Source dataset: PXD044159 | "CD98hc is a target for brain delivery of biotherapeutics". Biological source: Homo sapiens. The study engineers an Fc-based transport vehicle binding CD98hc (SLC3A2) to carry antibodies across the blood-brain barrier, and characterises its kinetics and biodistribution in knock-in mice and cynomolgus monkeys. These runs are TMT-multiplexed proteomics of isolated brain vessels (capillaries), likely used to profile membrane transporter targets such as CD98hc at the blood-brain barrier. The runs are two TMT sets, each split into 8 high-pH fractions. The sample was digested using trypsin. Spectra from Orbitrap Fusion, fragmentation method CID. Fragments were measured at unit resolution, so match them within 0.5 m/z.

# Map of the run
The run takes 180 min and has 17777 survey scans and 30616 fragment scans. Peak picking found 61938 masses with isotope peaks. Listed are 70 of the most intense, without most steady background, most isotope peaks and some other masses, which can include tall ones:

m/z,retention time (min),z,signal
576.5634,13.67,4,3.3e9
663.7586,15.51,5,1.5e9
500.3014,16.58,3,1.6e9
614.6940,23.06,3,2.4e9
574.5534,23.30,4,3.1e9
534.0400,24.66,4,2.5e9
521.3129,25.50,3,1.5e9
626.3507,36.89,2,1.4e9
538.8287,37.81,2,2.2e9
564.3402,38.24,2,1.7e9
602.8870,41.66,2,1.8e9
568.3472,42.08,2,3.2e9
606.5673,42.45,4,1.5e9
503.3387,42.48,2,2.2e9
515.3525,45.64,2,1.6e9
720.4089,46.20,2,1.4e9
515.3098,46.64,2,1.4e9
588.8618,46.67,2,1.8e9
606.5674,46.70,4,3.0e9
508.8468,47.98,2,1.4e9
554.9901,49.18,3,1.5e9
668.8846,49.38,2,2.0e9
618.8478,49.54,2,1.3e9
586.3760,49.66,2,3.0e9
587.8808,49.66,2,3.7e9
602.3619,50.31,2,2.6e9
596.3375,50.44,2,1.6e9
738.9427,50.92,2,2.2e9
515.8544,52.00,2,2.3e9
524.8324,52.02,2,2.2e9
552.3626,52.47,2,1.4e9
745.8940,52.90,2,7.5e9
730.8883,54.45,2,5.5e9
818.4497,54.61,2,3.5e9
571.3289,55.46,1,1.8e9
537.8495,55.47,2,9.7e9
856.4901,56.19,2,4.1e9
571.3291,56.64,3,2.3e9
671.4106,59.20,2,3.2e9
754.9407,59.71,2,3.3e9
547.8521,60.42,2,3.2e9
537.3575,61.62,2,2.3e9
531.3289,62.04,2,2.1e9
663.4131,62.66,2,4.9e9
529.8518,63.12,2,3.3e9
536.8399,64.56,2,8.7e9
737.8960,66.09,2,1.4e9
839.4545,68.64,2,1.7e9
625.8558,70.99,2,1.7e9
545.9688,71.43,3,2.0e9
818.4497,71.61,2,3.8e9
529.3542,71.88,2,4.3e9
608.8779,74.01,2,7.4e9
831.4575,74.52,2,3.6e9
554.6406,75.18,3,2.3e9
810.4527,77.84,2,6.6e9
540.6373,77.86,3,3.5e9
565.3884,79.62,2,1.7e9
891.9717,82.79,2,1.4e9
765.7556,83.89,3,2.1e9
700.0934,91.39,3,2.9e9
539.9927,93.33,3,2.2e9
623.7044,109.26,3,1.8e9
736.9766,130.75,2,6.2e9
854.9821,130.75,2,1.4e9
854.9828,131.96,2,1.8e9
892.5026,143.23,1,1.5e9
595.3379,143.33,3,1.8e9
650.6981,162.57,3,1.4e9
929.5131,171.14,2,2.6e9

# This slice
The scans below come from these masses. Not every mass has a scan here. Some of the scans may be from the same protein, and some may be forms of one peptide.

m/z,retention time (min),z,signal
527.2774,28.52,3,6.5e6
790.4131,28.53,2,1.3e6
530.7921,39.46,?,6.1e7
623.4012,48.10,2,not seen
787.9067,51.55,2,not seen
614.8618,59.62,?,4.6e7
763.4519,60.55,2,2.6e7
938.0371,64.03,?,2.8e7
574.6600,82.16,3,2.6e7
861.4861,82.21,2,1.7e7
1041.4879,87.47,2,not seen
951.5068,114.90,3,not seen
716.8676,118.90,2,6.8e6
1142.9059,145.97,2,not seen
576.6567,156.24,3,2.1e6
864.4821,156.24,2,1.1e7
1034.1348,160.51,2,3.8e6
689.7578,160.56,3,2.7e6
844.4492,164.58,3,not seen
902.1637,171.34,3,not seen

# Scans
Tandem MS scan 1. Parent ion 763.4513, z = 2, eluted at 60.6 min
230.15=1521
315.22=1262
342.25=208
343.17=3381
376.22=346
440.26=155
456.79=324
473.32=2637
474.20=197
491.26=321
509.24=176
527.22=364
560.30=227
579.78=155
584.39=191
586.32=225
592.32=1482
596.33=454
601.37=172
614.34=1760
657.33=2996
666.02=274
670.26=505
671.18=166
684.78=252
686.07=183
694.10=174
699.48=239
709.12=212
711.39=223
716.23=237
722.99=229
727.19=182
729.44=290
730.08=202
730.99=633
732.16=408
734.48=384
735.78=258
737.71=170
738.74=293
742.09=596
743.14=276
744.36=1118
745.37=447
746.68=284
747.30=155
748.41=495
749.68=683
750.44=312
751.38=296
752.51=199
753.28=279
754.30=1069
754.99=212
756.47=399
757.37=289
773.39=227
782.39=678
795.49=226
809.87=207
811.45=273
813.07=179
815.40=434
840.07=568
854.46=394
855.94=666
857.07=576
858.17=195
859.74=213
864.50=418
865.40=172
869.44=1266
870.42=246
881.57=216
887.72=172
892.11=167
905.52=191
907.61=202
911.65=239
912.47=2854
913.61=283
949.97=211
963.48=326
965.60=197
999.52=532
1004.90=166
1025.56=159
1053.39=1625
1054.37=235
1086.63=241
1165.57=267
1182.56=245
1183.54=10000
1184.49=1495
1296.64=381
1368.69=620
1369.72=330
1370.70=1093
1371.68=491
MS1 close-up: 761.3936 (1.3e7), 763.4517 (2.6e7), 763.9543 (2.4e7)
Ions assigned:
| m/z | ion |
|---|---|
| 376.22 | y1 +K[TMT6plex] |
| 473.32 | y2 +P |
| 560.30 | y3 +S |
| 657.33 | y4 +P |
| 744.36 | y5 +S |
| 815.40 | y6 +A |
| 912.47 | y7 +P |
| 999.52 | y8 +S |
| 1086.63 | y9 +S |
| 1183.54 | y10 +P |
| 592.32 | y10^2 |
| 343.17 | b1 +[TMT6plex]-L |
| 440.26 | b2 +P |
| 527.22 | b3 +S |
| 614.34 | b4 +S |
| 711.39 | b5 +P |
| 782.39 | b6 +A |
| 869.44 | b7 +S |
| 1053.39 | b9 +PS |
| 1165.57 | y10-18 |
| 509.24 | b3-18 |
| 596.33 | b4-18 |
| 315.22 | a1 |
| 586.32 | a4 |
| 754.30 | p-18^2 |
| 474.20 | y2 M+1 |
| 745.37 | y5 M+1 |
| 870.42 | b7 M+1 |
| 913.61 | y7 M+1 |
| 1054.37 | b9 M+1 |
| 1184.49 | y10 M+1 |
Candidate: [TMT6plex]-LPSSPASPSPK[TMT6plex], very high, 99%

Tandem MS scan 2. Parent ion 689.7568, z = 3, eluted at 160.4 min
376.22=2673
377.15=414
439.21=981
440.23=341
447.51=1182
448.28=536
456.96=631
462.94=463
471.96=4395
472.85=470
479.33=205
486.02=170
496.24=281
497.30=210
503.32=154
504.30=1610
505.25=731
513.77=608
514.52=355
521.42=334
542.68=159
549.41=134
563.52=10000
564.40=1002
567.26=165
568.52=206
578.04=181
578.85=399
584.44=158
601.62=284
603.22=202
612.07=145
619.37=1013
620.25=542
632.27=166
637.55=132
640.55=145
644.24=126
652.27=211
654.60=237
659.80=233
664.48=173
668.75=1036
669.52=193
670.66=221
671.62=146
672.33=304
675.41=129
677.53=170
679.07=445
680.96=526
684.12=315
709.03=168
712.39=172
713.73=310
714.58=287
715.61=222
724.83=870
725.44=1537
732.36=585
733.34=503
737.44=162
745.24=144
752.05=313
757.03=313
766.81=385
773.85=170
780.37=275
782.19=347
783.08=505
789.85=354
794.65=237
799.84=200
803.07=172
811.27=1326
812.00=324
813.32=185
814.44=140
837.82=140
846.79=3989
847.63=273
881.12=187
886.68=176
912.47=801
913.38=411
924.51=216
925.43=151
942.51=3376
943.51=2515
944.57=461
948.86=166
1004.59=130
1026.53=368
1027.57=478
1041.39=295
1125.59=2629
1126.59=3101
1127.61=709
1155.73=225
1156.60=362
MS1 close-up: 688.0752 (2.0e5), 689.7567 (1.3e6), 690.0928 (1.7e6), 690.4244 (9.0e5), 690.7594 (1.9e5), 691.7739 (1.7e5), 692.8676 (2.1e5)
Ions assigned:
| m/z | ion |
|---|---|
| 376.22 | y1 +K[TMT6plex] |
| 504.30 | y3 +GA |
| 619.37 | y4 +D |
| 732.36 | y5 +I |
| 942.51 | y7 +PI |
| 471.96 | y7^2 |
| 521.42 | y8^2 +V |
| 1155.73 | y9 +N |
| 912.47 | b6 |
| 1026.53 | b7 +N |
| 513.77 | b7^2 |
| 1125.59 | b8 +V |
| 563.52 | b8^2 |
| 668.75 | b10^2 +PI |
| 725.44 | b11^2 +I |
| 811.27 | b13^2 +DG |
| 846.79 | b14^2 +A |
| 377.15 | y1 M+1 |
| 505.25 | y3 M+1 |
| 620.25 | y4 M+1 |
| 913.38 | b6 M+1 |
| 943.51 | y7 M+1 |
Candidate: [TMT6plex]-QLLQTVNVPIIDGAK[TMT6plex], very high, 99%

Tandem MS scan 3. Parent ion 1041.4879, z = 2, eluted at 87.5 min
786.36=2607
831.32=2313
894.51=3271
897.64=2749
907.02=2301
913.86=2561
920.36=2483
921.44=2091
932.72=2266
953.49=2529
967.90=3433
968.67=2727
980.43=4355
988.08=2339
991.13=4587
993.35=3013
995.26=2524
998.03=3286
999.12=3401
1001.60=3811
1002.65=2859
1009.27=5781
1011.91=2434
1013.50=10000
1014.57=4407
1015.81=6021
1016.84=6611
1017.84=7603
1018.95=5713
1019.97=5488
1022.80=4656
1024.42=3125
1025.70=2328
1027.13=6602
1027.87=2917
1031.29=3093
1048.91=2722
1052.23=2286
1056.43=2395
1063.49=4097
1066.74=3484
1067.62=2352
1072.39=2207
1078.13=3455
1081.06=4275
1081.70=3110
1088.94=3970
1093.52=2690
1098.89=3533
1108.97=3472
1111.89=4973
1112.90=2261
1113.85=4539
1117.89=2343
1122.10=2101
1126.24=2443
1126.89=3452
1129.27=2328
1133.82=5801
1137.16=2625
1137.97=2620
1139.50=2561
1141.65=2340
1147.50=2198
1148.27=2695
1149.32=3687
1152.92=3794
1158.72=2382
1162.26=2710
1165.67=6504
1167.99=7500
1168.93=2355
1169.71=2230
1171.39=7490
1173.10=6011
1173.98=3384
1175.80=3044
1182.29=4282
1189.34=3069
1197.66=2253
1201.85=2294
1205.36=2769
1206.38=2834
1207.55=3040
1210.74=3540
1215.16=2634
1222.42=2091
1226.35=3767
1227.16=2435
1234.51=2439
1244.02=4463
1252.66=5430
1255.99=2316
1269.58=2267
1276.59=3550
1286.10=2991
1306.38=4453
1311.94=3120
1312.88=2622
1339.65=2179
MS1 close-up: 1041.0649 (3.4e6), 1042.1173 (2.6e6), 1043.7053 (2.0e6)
Ions assigned: nothing assigned
Candidate: unidentified

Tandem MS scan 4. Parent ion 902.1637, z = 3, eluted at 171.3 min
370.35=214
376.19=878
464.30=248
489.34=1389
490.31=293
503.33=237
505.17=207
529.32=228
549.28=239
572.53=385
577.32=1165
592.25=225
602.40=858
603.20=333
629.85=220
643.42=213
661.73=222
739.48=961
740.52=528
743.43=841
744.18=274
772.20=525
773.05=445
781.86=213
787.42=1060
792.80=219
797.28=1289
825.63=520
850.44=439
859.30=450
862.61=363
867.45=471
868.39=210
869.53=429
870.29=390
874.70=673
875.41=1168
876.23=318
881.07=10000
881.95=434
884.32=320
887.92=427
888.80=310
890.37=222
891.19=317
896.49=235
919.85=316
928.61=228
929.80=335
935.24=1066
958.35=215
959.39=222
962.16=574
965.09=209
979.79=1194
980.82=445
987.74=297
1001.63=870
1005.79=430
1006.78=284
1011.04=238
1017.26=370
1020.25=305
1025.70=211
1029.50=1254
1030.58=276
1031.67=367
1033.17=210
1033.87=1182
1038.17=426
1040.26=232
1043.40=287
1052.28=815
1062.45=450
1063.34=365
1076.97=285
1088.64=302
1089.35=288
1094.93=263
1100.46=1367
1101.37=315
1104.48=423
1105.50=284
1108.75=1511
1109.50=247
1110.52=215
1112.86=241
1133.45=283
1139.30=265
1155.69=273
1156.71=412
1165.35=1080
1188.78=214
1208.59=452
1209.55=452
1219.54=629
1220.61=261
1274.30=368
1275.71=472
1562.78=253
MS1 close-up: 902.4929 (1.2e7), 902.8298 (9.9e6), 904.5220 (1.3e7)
Ions assigned:
| m/z | ion |
|---|---|
| 376.19 | y1 +K[TMT6plex] |
| 489.34 | y2 +L |
| 602.40 | y3 +I |
| 739.48 | y4 +H |
| 867.45 | y5 +Q |
| 743.43 | y10^2 |
| 1031.67 | y15^2 |
| 1088.64 | y16^2 +N |
| 1188.78 | y18^2 +TV |
| 529.32 | b3 +[TMT6plex]-VTV |
| 643.42 | b4 +N |
| 1104.48 | b8 |
| 1219.54 | b9 +D |
| 1052.28 | b16^2 |
| 1108.75 | b17^2 +I |
| 1165.35 | b18^2 +L |
| 490.31 | y2 M+1 |
| 740.52 | y4 M+1 |
| 868.39 | y5 M+1 |
| 1105.50 | b8 M+1 |
| 1220.61 | b9 M+1 |
Candidate: [TMT6plex]-VTVNTNM[Oxidation]VDLNDYLQHILK[TMT6plex], very high, 99%

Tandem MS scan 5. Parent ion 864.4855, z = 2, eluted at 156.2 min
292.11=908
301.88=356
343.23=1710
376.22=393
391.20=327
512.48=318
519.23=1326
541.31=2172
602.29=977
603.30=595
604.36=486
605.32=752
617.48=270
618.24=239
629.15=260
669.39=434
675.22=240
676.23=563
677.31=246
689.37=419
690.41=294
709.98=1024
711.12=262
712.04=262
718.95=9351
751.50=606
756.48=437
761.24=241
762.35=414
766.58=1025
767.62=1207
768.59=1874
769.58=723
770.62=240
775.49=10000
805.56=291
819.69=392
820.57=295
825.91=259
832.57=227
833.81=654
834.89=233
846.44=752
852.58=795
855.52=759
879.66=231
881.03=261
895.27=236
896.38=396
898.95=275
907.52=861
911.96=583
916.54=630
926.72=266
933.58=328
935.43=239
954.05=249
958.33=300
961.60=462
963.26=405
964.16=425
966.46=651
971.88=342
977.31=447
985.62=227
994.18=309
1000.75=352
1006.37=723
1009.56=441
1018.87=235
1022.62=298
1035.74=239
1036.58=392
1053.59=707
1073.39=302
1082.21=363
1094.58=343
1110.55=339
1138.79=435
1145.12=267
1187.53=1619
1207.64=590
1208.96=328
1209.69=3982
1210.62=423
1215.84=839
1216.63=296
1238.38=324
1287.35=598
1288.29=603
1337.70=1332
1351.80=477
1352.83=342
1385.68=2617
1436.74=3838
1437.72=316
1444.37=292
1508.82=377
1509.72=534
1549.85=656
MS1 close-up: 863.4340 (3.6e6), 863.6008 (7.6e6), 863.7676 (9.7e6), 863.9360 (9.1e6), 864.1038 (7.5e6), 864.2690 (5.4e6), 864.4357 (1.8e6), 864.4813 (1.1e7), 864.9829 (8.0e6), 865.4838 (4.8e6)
Ions assigned:
| m/z | ion |
|---|---|
| 292.11 | y2 +IC[Carbamidomethyl] |
| 391.20 | y3 +V |
| 519.23 | y4 +Q |
| 762.35 | y7 +SGV |
| 1187.53 | y11 |
| 1385.68 | y13 +PT |
| 343.23 | b1 +[TMT6plex]-I |
| 541.31 | b3 +PT |
| 751.50 | b5 +PL |
| 966.46 | b7 +NT |
| 1053.59 | b8 +S |
| 1110.55 | b9 +G |
| 1209.69 | b10 +V |
| 1337.70 | b11 +Q |
| 1436.74 | b12 +V |
| 1549.85 | b13 +I |
| 846.44 | y8-17 |
| 1036.58 | b8-17 |
| 1210.62 | b10 M+1 |
| 1437.72 | b12 M+1 |
Candidate: [TMT6plex]-IPTPLNTSGVQVIC[Carbamidomethyl], very high, 99%

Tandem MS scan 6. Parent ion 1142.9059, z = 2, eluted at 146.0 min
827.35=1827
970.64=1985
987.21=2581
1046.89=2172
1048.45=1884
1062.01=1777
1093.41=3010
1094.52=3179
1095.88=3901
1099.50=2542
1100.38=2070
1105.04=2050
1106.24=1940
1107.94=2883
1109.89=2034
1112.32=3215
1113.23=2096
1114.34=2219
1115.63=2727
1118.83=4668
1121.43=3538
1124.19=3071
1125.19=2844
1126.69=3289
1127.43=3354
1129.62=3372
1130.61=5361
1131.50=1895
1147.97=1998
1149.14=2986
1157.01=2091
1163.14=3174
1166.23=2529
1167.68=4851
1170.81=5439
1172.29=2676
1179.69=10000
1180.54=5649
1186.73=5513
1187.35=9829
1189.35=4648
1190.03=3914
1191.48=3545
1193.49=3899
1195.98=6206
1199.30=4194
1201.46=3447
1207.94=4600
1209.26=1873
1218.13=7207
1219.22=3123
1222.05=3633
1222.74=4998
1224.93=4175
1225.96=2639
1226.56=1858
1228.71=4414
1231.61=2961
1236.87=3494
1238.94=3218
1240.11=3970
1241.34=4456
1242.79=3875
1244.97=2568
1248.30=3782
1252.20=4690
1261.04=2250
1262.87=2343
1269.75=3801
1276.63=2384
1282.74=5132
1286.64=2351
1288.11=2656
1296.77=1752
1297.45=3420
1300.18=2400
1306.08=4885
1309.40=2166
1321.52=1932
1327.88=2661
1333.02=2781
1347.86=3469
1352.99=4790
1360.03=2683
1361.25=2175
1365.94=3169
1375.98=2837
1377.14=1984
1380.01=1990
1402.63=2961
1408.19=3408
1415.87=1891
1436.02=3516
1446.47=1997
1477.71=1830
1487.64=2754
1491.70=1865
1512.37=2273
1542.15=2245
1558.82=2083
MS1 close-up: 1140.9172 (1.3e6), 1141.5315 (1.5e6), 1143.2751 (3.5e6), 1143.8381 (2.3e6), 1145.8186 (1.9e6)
Ions assigned: nothing assigned
Candidate: no confident match

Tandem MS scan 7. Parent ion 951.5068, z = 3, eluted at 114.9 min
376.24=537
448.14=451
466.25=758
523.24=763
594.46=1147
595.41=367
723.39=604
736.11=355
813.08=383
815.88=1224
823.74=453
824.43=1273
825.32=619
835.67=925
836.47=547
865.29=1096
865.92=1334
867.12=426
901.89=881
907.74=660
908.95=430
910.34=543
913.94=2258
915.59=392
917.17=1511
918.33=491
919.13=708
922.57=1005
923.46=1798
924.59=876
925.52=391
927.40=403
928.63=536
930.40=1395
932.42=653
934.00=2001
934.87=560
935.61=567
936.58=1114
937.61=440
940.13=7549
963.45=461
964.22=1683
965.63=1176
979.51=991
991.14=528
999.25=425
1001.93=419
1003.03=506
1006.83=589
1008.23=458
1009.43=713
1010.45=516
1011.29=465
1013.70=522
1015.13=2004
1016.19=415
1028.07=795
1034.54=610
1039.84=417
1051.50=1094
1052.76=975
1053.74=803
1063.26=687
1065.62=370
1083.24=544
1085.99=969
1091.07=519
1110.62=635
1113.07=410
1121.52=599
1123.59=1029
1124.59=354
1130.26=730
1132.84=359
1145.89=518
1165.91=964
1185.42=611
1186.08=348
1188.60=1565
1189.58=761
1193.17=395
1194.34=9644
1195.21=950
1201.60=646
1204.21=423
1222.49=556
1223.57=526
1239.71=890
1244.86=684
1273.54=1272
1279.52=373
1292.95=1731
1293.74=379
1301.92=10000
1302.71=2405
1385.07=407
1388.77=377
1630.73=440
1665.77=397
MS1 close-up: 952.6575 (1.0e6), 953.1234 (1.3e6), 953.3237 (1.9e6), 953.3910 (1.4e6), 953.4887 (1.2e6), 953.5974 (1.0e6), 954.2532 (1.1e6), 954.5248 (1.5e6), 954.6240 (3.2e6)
Ions assigned:
| m/z | ion |
|---|---|
| 376.24 | y1 +K[TMT6plex] |
| 523.24 | y2 +F |
| 594.46 | y3 +A |
| 723.39 | y4 +E |
| 824.43 | y5 +T |
| 923.46 | y6 +V |
| 1051.50 | y7 +Q |
| 1188.60 | y8 +H |
| 1388.77 | y10 +TV |
| 815.88 | y14^2 |
| 865.92 | y15^2 +V |
| 979.51 | y17^2 +LD |
| 1194.34 | y21^2 |
| 1244.86 | y22^2 +T |
| 1273.54 | y23^2 +G |
| 1301.92 | y24^2 +G |
| 466.25 | b5 |
| 1123.59 | b11 |
| 1222.49 | b12 +V |
| 1279.52 | b13 +G |
| 901.89 | b19^2 |
| 965.63 | b20^2 +Q |
| 1015.13 | b21^2 +V |
| 1065.62 | b22^2 +T |
| 1165.91 | b24^2 +EA |
| 1034.54 | y7-17 |
| 913.94 | y16-18^2 or y25^3 |
| 595.41 | y3 M+1 |
| 825.32 | y5 M+1 |
| 924.59 | y6 M+1 |
| 1124.59 | b11 M+1 |
| 1189.58 | y8 M+1 |
| 1223.57 | b12 M+1 |
Candidate: LHGGTPANFLDVGGGATVHQVTEAFK[TMT6plex], high, 90%

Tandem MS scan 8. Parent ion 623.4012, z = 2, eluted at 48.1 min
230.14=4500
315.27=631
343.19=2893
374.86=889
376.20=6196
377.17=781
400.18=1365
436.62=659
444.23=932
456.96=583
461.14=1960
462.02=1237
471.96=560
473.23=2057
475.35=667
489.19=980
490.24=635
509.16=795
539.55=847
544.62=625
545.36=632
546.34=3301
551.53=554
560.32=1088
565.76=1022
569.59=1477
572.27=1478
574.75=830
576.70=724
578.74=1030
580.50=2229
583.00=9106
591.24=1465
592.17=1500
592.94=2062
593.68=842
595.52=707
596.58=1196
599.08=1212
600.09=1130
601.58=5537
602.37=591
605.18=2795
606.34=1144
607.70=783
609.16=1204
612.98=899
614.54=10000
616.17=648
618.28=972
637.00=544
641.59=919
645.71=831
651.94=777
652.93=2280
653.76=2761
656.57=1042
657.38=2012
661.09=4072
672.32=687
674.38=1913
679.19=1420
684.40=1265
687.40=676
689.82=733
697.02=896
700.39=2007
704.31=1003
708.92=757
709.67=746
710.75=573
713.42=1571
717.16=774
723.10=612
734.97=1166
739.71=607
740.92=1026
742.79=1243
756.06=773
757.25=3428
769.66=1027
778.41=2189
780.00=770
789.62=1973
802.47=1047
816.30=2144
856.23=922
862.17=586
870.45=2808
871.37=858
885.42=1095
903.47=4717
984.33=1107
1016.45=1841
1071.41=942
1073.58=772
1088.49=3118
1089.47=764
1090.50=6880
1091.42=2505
Ions assigned:
| m/z | ion |
|---|---|
| 376.20 | y1 +K[TMT6plex] |
| 489.19 | y2 +I |
| 546.34 | y3 +G |
| 674.38 | y4 +Q |
| 802.47 | y5 +Q |
| 903.47 | y6 +T |
| 343.19 | b1 +[TMT6plex]-I |
| 444.23 | b2 +T |
| 572.27 | b3 +Q |
| 700.39 | b4 +Q |
| 757.25 | b5 +G |
| 870.45 | b6 +I |
| 657.38 | y4-17 |
| 885.42 | y6-18 |
| 315.27 | a1 |
| 672.32 | a4 |
| 614.54 | p-18^2 |
| 377.17 | y1 M+1 |
| 871.37 | b6 M+1 |
Candidate: [TMT6plex]-ITQQGIK[TMT6plex], very high, 99%

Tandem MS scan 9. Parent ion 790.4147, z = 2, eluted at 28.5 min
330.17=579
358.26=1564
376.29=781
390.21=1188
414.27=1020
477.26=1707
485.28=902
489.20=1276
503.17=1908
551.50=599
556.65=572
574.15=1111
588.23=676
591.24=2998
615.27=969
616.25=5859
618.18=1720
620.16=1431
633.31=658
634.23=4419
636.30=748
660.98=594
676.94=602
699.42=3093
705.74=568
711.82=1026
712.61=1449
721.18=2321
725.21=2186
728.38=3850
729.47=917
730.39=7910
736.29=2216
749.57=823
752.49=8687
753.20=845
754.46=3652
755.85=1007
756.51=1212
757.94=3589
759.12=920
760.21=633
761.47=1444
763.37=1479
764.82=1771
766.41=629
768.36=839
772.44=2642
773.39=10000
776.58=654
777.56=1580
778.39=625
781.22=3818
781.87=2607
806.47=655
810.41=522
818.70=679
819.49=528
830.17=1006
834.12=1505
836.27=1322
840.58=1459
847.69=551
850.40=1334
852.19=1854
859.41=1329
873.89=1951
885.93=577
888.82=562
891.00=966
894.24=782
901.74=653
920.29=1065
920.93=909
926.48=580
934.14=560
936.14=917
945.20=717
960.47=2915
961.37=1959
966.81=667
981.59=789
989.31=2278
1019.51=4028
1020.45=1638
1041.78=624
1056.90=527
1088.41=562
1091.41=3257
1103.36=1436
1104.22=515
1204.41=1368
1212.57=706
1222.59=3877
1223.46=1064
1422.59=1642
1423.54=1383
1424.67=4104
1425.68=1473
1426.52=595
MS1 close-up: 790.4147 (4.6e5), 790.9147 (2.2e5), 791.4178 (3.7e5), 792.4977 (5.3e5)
Ions assigned:
| m/z | ion |
|---|---|
| 376.29 | y1 +K[TMT6plex] |
| 477.26 | y2 +T |
| 591.24 | y3 +N |
| 728.38 | y4 +H |
| 859.41 | y5 +M |
| 960.47 | y6 +T |
| 1091.41 | y7 +M |
| 1222.59 | y8 +M |
| 358.26 | b1 +[TMT6plex]-Q |
| 489.20 | b2 +M |
| 620.16 | b3 +M |
| 721.18 | b4 +T |
| 852.19 | b5 +M |
| 989.31 | b6 +H |
| 1103.36 | b7 +N |
| 1204.41 | b8 +T |
| 574.15 | y3-17 |
| 330.17 | a1 |
| 781.22 | p-18^2 |
| 729.47 | y4 M+1 |
| 961.37 | y6 M+1 |
| 1104.22 | b7 M+1 |
| 1223.46 | y8 M+1 |
Candidate: [TMT6plex]-QMMTMHNTK[TMT6plex], very high, 99%

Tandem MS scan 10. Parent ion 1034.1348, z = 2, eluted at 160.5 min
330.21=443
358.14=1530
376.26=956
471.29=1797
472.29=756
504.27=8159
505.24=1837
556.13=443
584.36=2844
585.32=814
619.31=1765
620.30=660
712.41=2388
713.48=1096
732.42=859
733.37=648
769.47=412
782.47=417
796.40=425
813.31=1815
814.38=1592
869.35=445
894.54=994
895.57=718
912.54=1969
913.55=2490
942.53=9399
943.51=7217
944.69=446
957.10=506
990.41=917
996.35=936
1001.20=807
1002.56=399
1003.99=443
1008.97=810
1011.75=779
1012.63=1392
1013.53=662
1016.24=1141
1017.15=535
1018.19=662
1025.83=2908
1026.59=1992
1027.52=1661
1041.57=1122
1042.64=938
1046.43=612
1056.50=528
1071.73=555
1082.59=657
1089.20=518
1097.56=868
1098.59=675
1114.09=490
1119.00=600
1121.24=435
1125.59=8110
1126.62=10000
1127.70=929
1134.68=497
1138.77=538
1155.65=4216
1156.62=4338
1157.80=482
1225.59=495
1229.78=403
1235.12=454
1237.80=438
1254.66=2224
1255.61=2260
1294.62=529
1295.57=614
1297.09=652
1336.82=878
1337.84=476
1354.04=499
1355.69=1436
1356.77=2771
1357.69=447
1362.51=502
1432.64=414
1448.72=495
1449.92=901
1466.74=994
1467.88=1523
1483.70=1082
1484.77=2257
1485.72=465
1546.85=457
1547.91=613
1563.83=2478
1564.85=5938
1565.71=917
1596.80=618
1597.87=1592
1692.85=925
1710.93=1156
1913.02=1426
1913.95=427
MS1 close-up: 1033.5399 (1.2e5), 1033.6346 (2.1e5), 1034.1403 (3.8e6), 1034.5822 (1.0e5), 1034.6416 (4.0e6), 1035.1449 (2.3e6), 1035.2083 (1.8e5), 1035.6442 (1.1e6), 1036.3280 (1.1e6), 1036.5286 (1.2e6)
Same neutral mass as scan 2, in a different charge state and at about the same time. Recurring here: that scan's b7, b8, y1, y3, y4, y5, y7 and y9.
Ions assigned:
| m/z | ion |
|---|---|
| 376.26 | y1 +K[TMT6plex] |
| 504.27 | y3 +GA |
| 619.31 | y4 +D |
| 732.42 | y5 +I |
| 942.53 | y7 +PI |
| 1041.57 | y8 +V |
| 1155.65 | y9 +N |
| 1254.66 | y10 +V |
| 1355.69 | y11 +T |
| 1483.70 | y12 +Q |
| 1596.80 | y13 +L |
| 358.14 | b1 +[TMT6plex]-Q |
| 471.29 | b2 +L |
| 584.36 | b3 +L |
| 712.41 | b4 +Q |
| 813.31 | b5 +T |
| 912.54 | b6 +V |
| 1026.59 | b7 +N |
| 1125.59 | b8 +V |
| 1448.72 | b11 +PII |
| 1563.83 | b12 +D |
| 1466.74 | y12-17 |
| 796.40 | b5-17 |
| 894.54 | b6-18 |
| 1546.85 | b12-17 |
| 330.21 | a1 |
| 472.29 | b2 M+1 |
| 505.24 | y3 M+1 |
| 585.32 | b3 M+1 |
| 620.30 | y4 M+1 |
| 713.48 | b4 M+1 |
| 943.51 | y7 M+1 |
| 1042.64 | y8 M+1 |
Candidate: [TMT6plex]-QLLQTVNVPIIDGAK[TMT6plex], very high, 99%

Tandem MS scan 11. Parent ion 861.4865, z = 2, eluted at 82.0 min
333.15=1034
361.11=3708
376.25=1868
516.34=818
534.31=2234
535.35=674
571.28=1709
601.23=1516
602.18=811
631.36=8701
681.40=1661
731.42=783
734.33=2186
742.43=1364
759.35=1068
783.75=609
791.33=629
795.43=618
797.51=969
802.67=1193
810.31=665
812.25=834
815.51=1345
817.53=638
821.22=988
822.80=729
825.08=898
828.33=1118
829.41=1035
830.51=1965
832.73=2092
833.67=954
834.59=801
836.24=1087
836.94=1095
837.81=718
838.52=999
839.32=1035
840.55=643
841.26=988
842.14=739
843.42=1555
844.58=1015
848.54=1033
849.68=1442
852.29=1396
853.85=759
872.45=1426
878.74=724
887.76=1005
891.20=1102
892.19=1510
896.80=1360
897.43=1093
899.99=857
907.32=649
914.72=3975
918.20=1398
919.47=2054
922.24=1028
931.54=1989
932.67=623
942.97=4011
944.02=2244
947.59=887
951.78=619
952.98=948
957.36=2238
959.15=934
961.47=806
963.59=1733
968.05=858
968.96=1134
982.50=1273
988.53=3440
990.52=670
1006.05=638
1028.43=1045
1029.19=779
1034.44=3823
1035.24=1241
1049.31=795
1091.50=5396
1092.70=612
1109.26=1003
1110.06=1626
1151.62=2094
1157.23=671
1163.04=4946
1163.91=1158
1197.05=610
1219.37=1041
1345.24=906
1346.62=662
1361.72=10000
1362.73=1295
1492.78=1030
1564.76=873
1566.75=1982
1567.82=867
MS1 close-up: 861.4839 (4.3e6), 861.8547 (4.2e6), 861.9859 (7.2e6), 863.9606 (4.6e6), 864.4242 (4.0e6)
Ions assigned:
| m/z | ion |
|---|---|
| 376.25 | y1 +K[TMT6plex] |
| 534.31 | y3 +SA |
| 631.36 | y4 +P |
| 759.35 | y5 +Q |
| 830.51 | y6 +A |
| 931.54 | y7 +T |
| 988.53 | y8 +G |
| 1151.62 | y9 +Y |
| 1361.72 | y11 +PI |
| 681.40 | y11^2 |
| 361.11 | b1 +[TMT6plex]-M |
| 571.28 | b3 +PI |
| 734.33 | b4 +Y |
| 791.33 | b5 +G |
| 963.59 | b7 +TA |
| 1091.50 | b8 +Q |
| 1346.62 | b11 +PSA |
| 516.34 | y3-18 |
| 742.43 | y5-17 |
| 333.15 | a1 |
| 535.35 | y3 M+1 |
| 932.67 | y7 M+1 |
| 1092.70 | b8 M+1 |
| 1362.73 | y11 M+1 |
Candidate: [TMT6plex]-MPIYGTAQPSAK[TMT6plex], very high, 99%

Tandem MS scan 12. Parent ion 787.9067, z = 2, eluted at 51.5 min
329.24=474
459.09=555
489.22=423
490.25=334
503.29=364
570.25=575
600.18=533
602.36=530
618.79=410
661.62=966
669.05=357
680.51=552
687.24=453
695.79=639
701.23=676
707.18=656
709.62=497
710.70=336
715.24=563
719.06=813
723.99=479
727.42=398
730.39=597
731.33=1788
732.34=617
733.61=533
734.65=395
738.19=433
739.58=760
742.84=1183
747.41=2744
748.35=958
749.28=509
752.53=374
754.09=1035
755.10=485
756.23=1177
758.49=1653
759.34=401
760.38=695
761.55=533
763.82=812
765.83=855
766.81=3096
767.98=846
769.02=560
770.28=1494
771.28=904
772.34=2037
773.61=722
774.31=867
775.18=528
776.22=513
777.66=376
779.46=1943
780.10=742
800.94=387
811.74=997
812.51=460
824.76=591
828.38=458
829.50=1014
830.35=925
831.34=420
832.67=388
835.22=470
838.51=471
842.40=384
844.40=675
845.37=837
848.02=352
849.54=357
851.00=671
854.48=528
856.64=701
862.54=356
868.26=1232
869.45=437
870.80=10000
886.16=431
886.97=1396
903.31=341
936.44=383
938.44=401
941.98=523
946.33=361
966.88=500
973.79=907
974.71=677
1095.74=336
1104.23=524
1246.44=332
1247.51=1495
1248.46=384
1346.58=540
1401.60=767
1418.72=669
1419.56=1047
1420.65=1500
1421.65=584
Ions assigned:
| m/z | ion |
|---|---|
| 570.25 | y4 |
| 844.40 | y6 +HH |
| 1246.44 | y9 +C[Carbamidomethyl]IE |
| 329.24 | b1 +[TMT6plex]-V |
| 489.22 | b2 +C[Carbamidomethyl] |
| 602.36 | b3 +I |
| 731.33 | b4 +E |
| 868.26 | b5 +H |
| 732.34 | b4 M+1 |
| 869.45 | b5 M+1 |
Candidate: [TMT6plex]-VC[Carbamidomethyl]IEHHTFFR, high, 90%

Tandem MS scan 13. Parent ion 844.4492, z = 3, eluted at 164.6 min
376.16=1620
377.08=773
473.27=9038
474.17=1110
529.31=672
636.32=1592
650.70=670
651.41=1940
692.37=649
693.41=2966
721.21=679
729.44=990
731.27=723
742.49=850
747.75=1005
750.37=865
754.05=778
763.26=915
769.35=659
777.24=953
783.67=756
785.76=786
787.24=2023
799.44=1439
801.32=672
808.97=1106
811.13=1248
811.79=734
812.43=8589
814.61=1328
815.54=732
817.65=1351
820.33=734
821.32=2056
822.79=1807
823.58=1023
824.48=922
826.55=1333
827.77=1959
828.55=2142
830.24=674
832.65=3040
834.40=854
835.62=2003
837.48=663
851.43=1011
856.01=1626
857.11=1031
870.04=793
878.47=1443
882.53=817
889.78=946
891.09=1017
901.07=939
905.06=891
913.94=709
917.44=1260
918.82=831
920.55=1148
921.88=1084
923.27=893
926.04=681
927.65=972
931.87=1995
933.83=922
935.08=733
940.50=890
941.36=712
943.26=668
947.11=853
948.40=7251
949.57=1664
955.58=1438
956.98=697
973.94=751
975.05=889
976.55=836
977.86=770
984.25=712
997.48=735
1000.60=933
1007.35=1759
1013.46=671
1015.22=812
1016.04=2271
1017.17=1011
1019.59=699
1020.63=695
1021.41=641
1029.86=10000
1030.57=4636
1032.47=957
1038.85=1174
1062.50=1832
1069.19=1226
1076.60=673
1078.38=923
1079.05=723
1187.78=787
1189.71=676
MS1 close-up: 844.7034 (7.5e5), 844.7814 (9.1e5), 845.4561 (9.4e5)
Ions assigned:
| m/z | ion |
|---|---|
| 376.16 | y1 +K[TMT6plex] |
| 473.27 | y2 +P |
| 636.32 | y3 +Y |
| 693.41 | y4 +G |
| 821.32 | y5 +Q |
| 529.31 | b3 +[TMT6plex]-GNQ |
| 692.37 | b4 +Y |
| 878.47 | b5 +W |
| 1062.50 | b7 +AL |
| 799.44 | b12^2 |
| 856.01 | b13^2 +L |
| 948.40 | b15^2 +QG |
| 1029.86 | b16^2 +Y |
| 917.44 | y6-17 |
| 474.17 | y2 M+1 |
Candidate: [TMT6plex]-GNQYWALSGYDILQGYPK[TMT6plex], very high, 99%

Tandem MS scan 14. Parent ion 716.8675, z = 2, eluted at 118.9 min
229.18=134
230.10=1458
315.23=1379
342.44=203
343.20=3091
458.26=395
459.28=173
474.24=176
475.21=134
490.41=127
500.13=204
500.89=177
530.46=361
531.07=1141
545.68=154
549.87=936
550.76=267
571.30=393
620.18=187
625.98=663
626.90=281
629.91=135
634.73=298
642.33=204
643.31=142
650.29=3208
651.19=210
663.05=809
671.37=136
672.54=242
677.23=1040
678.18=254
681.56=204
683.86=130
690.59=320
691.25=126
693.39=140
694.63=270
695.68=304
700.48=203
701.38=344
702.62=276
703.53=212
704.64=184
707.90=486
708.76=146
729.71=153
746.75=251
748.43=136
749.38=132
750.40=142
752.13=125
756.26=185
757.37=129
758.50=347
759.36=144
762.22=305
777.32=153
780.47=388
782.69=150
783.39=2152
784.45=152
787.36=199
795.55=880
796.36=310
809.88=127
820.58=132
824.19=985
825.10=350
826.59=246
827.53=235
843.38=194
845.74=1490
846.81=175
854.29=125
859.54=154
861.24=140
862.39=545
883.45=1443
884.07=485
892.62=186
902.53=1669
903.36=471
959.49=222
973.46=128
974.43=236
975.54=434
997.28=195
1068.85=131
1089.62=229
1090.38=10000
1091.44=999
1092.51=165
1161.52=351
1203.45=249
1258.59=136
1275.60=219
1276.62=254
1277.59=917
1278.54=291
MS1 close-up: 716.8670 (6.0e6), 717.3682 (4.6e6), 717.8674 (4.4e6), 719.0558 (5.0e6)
Ions assigned:
| m/z | ion |
|---|---|
| 650.29 | y5 |
| 862.39 | y7 +PD |
| 1090.38 | y9 +PM |
| 571.30 | b3 +[TMT6plex]-IPM |
| 783.39 | b5 +PD |
| 1161.52 | b8 +FC[Carbamidomethyl]A |
| 315.23 | a1 |
| 902.53 | a6 |
| 343.20 | y3 or b1 |
| 707.90 | p-18^2 |
| 651.19 | y5 M+1 |
| 784.45 | b5 M+1 |
| 1091.44 | y9 M+1 |
Candidate: [TMT6plex]-IPMPDFC[Carbamidomethyl]APR, high, 90%

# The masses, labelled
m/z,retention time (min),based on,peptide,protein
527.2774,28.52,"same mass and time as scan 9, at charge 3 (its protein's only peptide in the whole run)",[TMT6plex]-QMMTMHNTK[TMT6plex],MT-ATP6 (rests on one peptide)
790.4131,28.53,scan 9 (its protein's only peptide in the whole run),[TMT6plex]-QMMTMHNTK[TMT6plex],MT-ATP6 (rests on one peptide)
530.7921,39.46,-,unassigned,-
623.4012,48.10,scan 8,[TMT6plex]-ITQQGIK[TMT6plex],AP2M1
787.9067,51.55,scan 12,[TMT6plex]-VC[Carbamidomethyl]IEHHTFFR,EPB41L1
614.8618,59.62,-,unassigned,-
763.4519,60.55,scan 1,[TMT6plex]-LPSSPASPSPK[TMT6plex],EPB41L1
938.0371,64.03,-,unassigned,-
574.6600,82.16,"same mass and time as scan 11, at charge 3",[TMT6plex]-MPIYGTAQPSAK[TMT6plex],PALD1
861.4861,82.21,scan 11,[TMT6plex]-MPIYGTAQPSAK[TMT6plex],PALD1
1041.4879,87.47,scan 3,unassigned,-
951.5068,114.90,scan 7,LHGGTPANFLDVGGGATVHQVTEAFK[TMT6plex],SUCLA2
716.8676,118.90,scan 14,[TMT6plex]-IPMPDFC[Carbamidomethyl]APR,PALD1
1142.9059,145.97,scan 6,unassigned,-
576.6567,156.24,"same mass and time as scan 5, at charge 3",[TMT6plex]-IPTPLNTSGVQVIC[Carbamidomethyl],AP2M1
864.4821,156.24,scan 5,[TMT6plex]-IPTPLNTSGVQVIC[Carbamidomethyl],AP2M1
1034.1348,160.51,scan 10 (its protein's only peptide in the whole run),[TMT6plex]-QLLQTVNVPIIDGAK[TMT6plex],AKAP12 (rests on one peptide)
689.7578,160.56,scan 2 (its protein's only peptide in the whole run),[TMT6plex]-QLLQTVNVPIIDGAK[TMT6plex],AKAP12 (rests on one peptide)
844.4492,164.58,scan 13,[TMT6plex]-GNQYWALSGYDILQGYPK[TMT6plex],MMP8
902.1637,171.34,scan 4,[TMT6plex]-VTVNTNM[Oxidation]VDLNDYLQHILK[TMT6plex],COPB1

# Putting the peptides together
- Scans 1 and 12: 2 peptides of Band 4.1-like protein 1 (EPB41L1, Q9H4G0). These scans cover residues 366-375 and 538-548 of its 881 residues.
- Scans 5 and 8: 2 peptides of AP-2 complex subunit mu (AP2M1, Q96CW1). These scans cover residues 133-139 and 324-337 of its 435 residues.
- Scans 11 and 14: 2 peptides of Paladin (PALD1, Q9ULE6). These scans cover residues 512-523 and 625-634 of its 856 residues.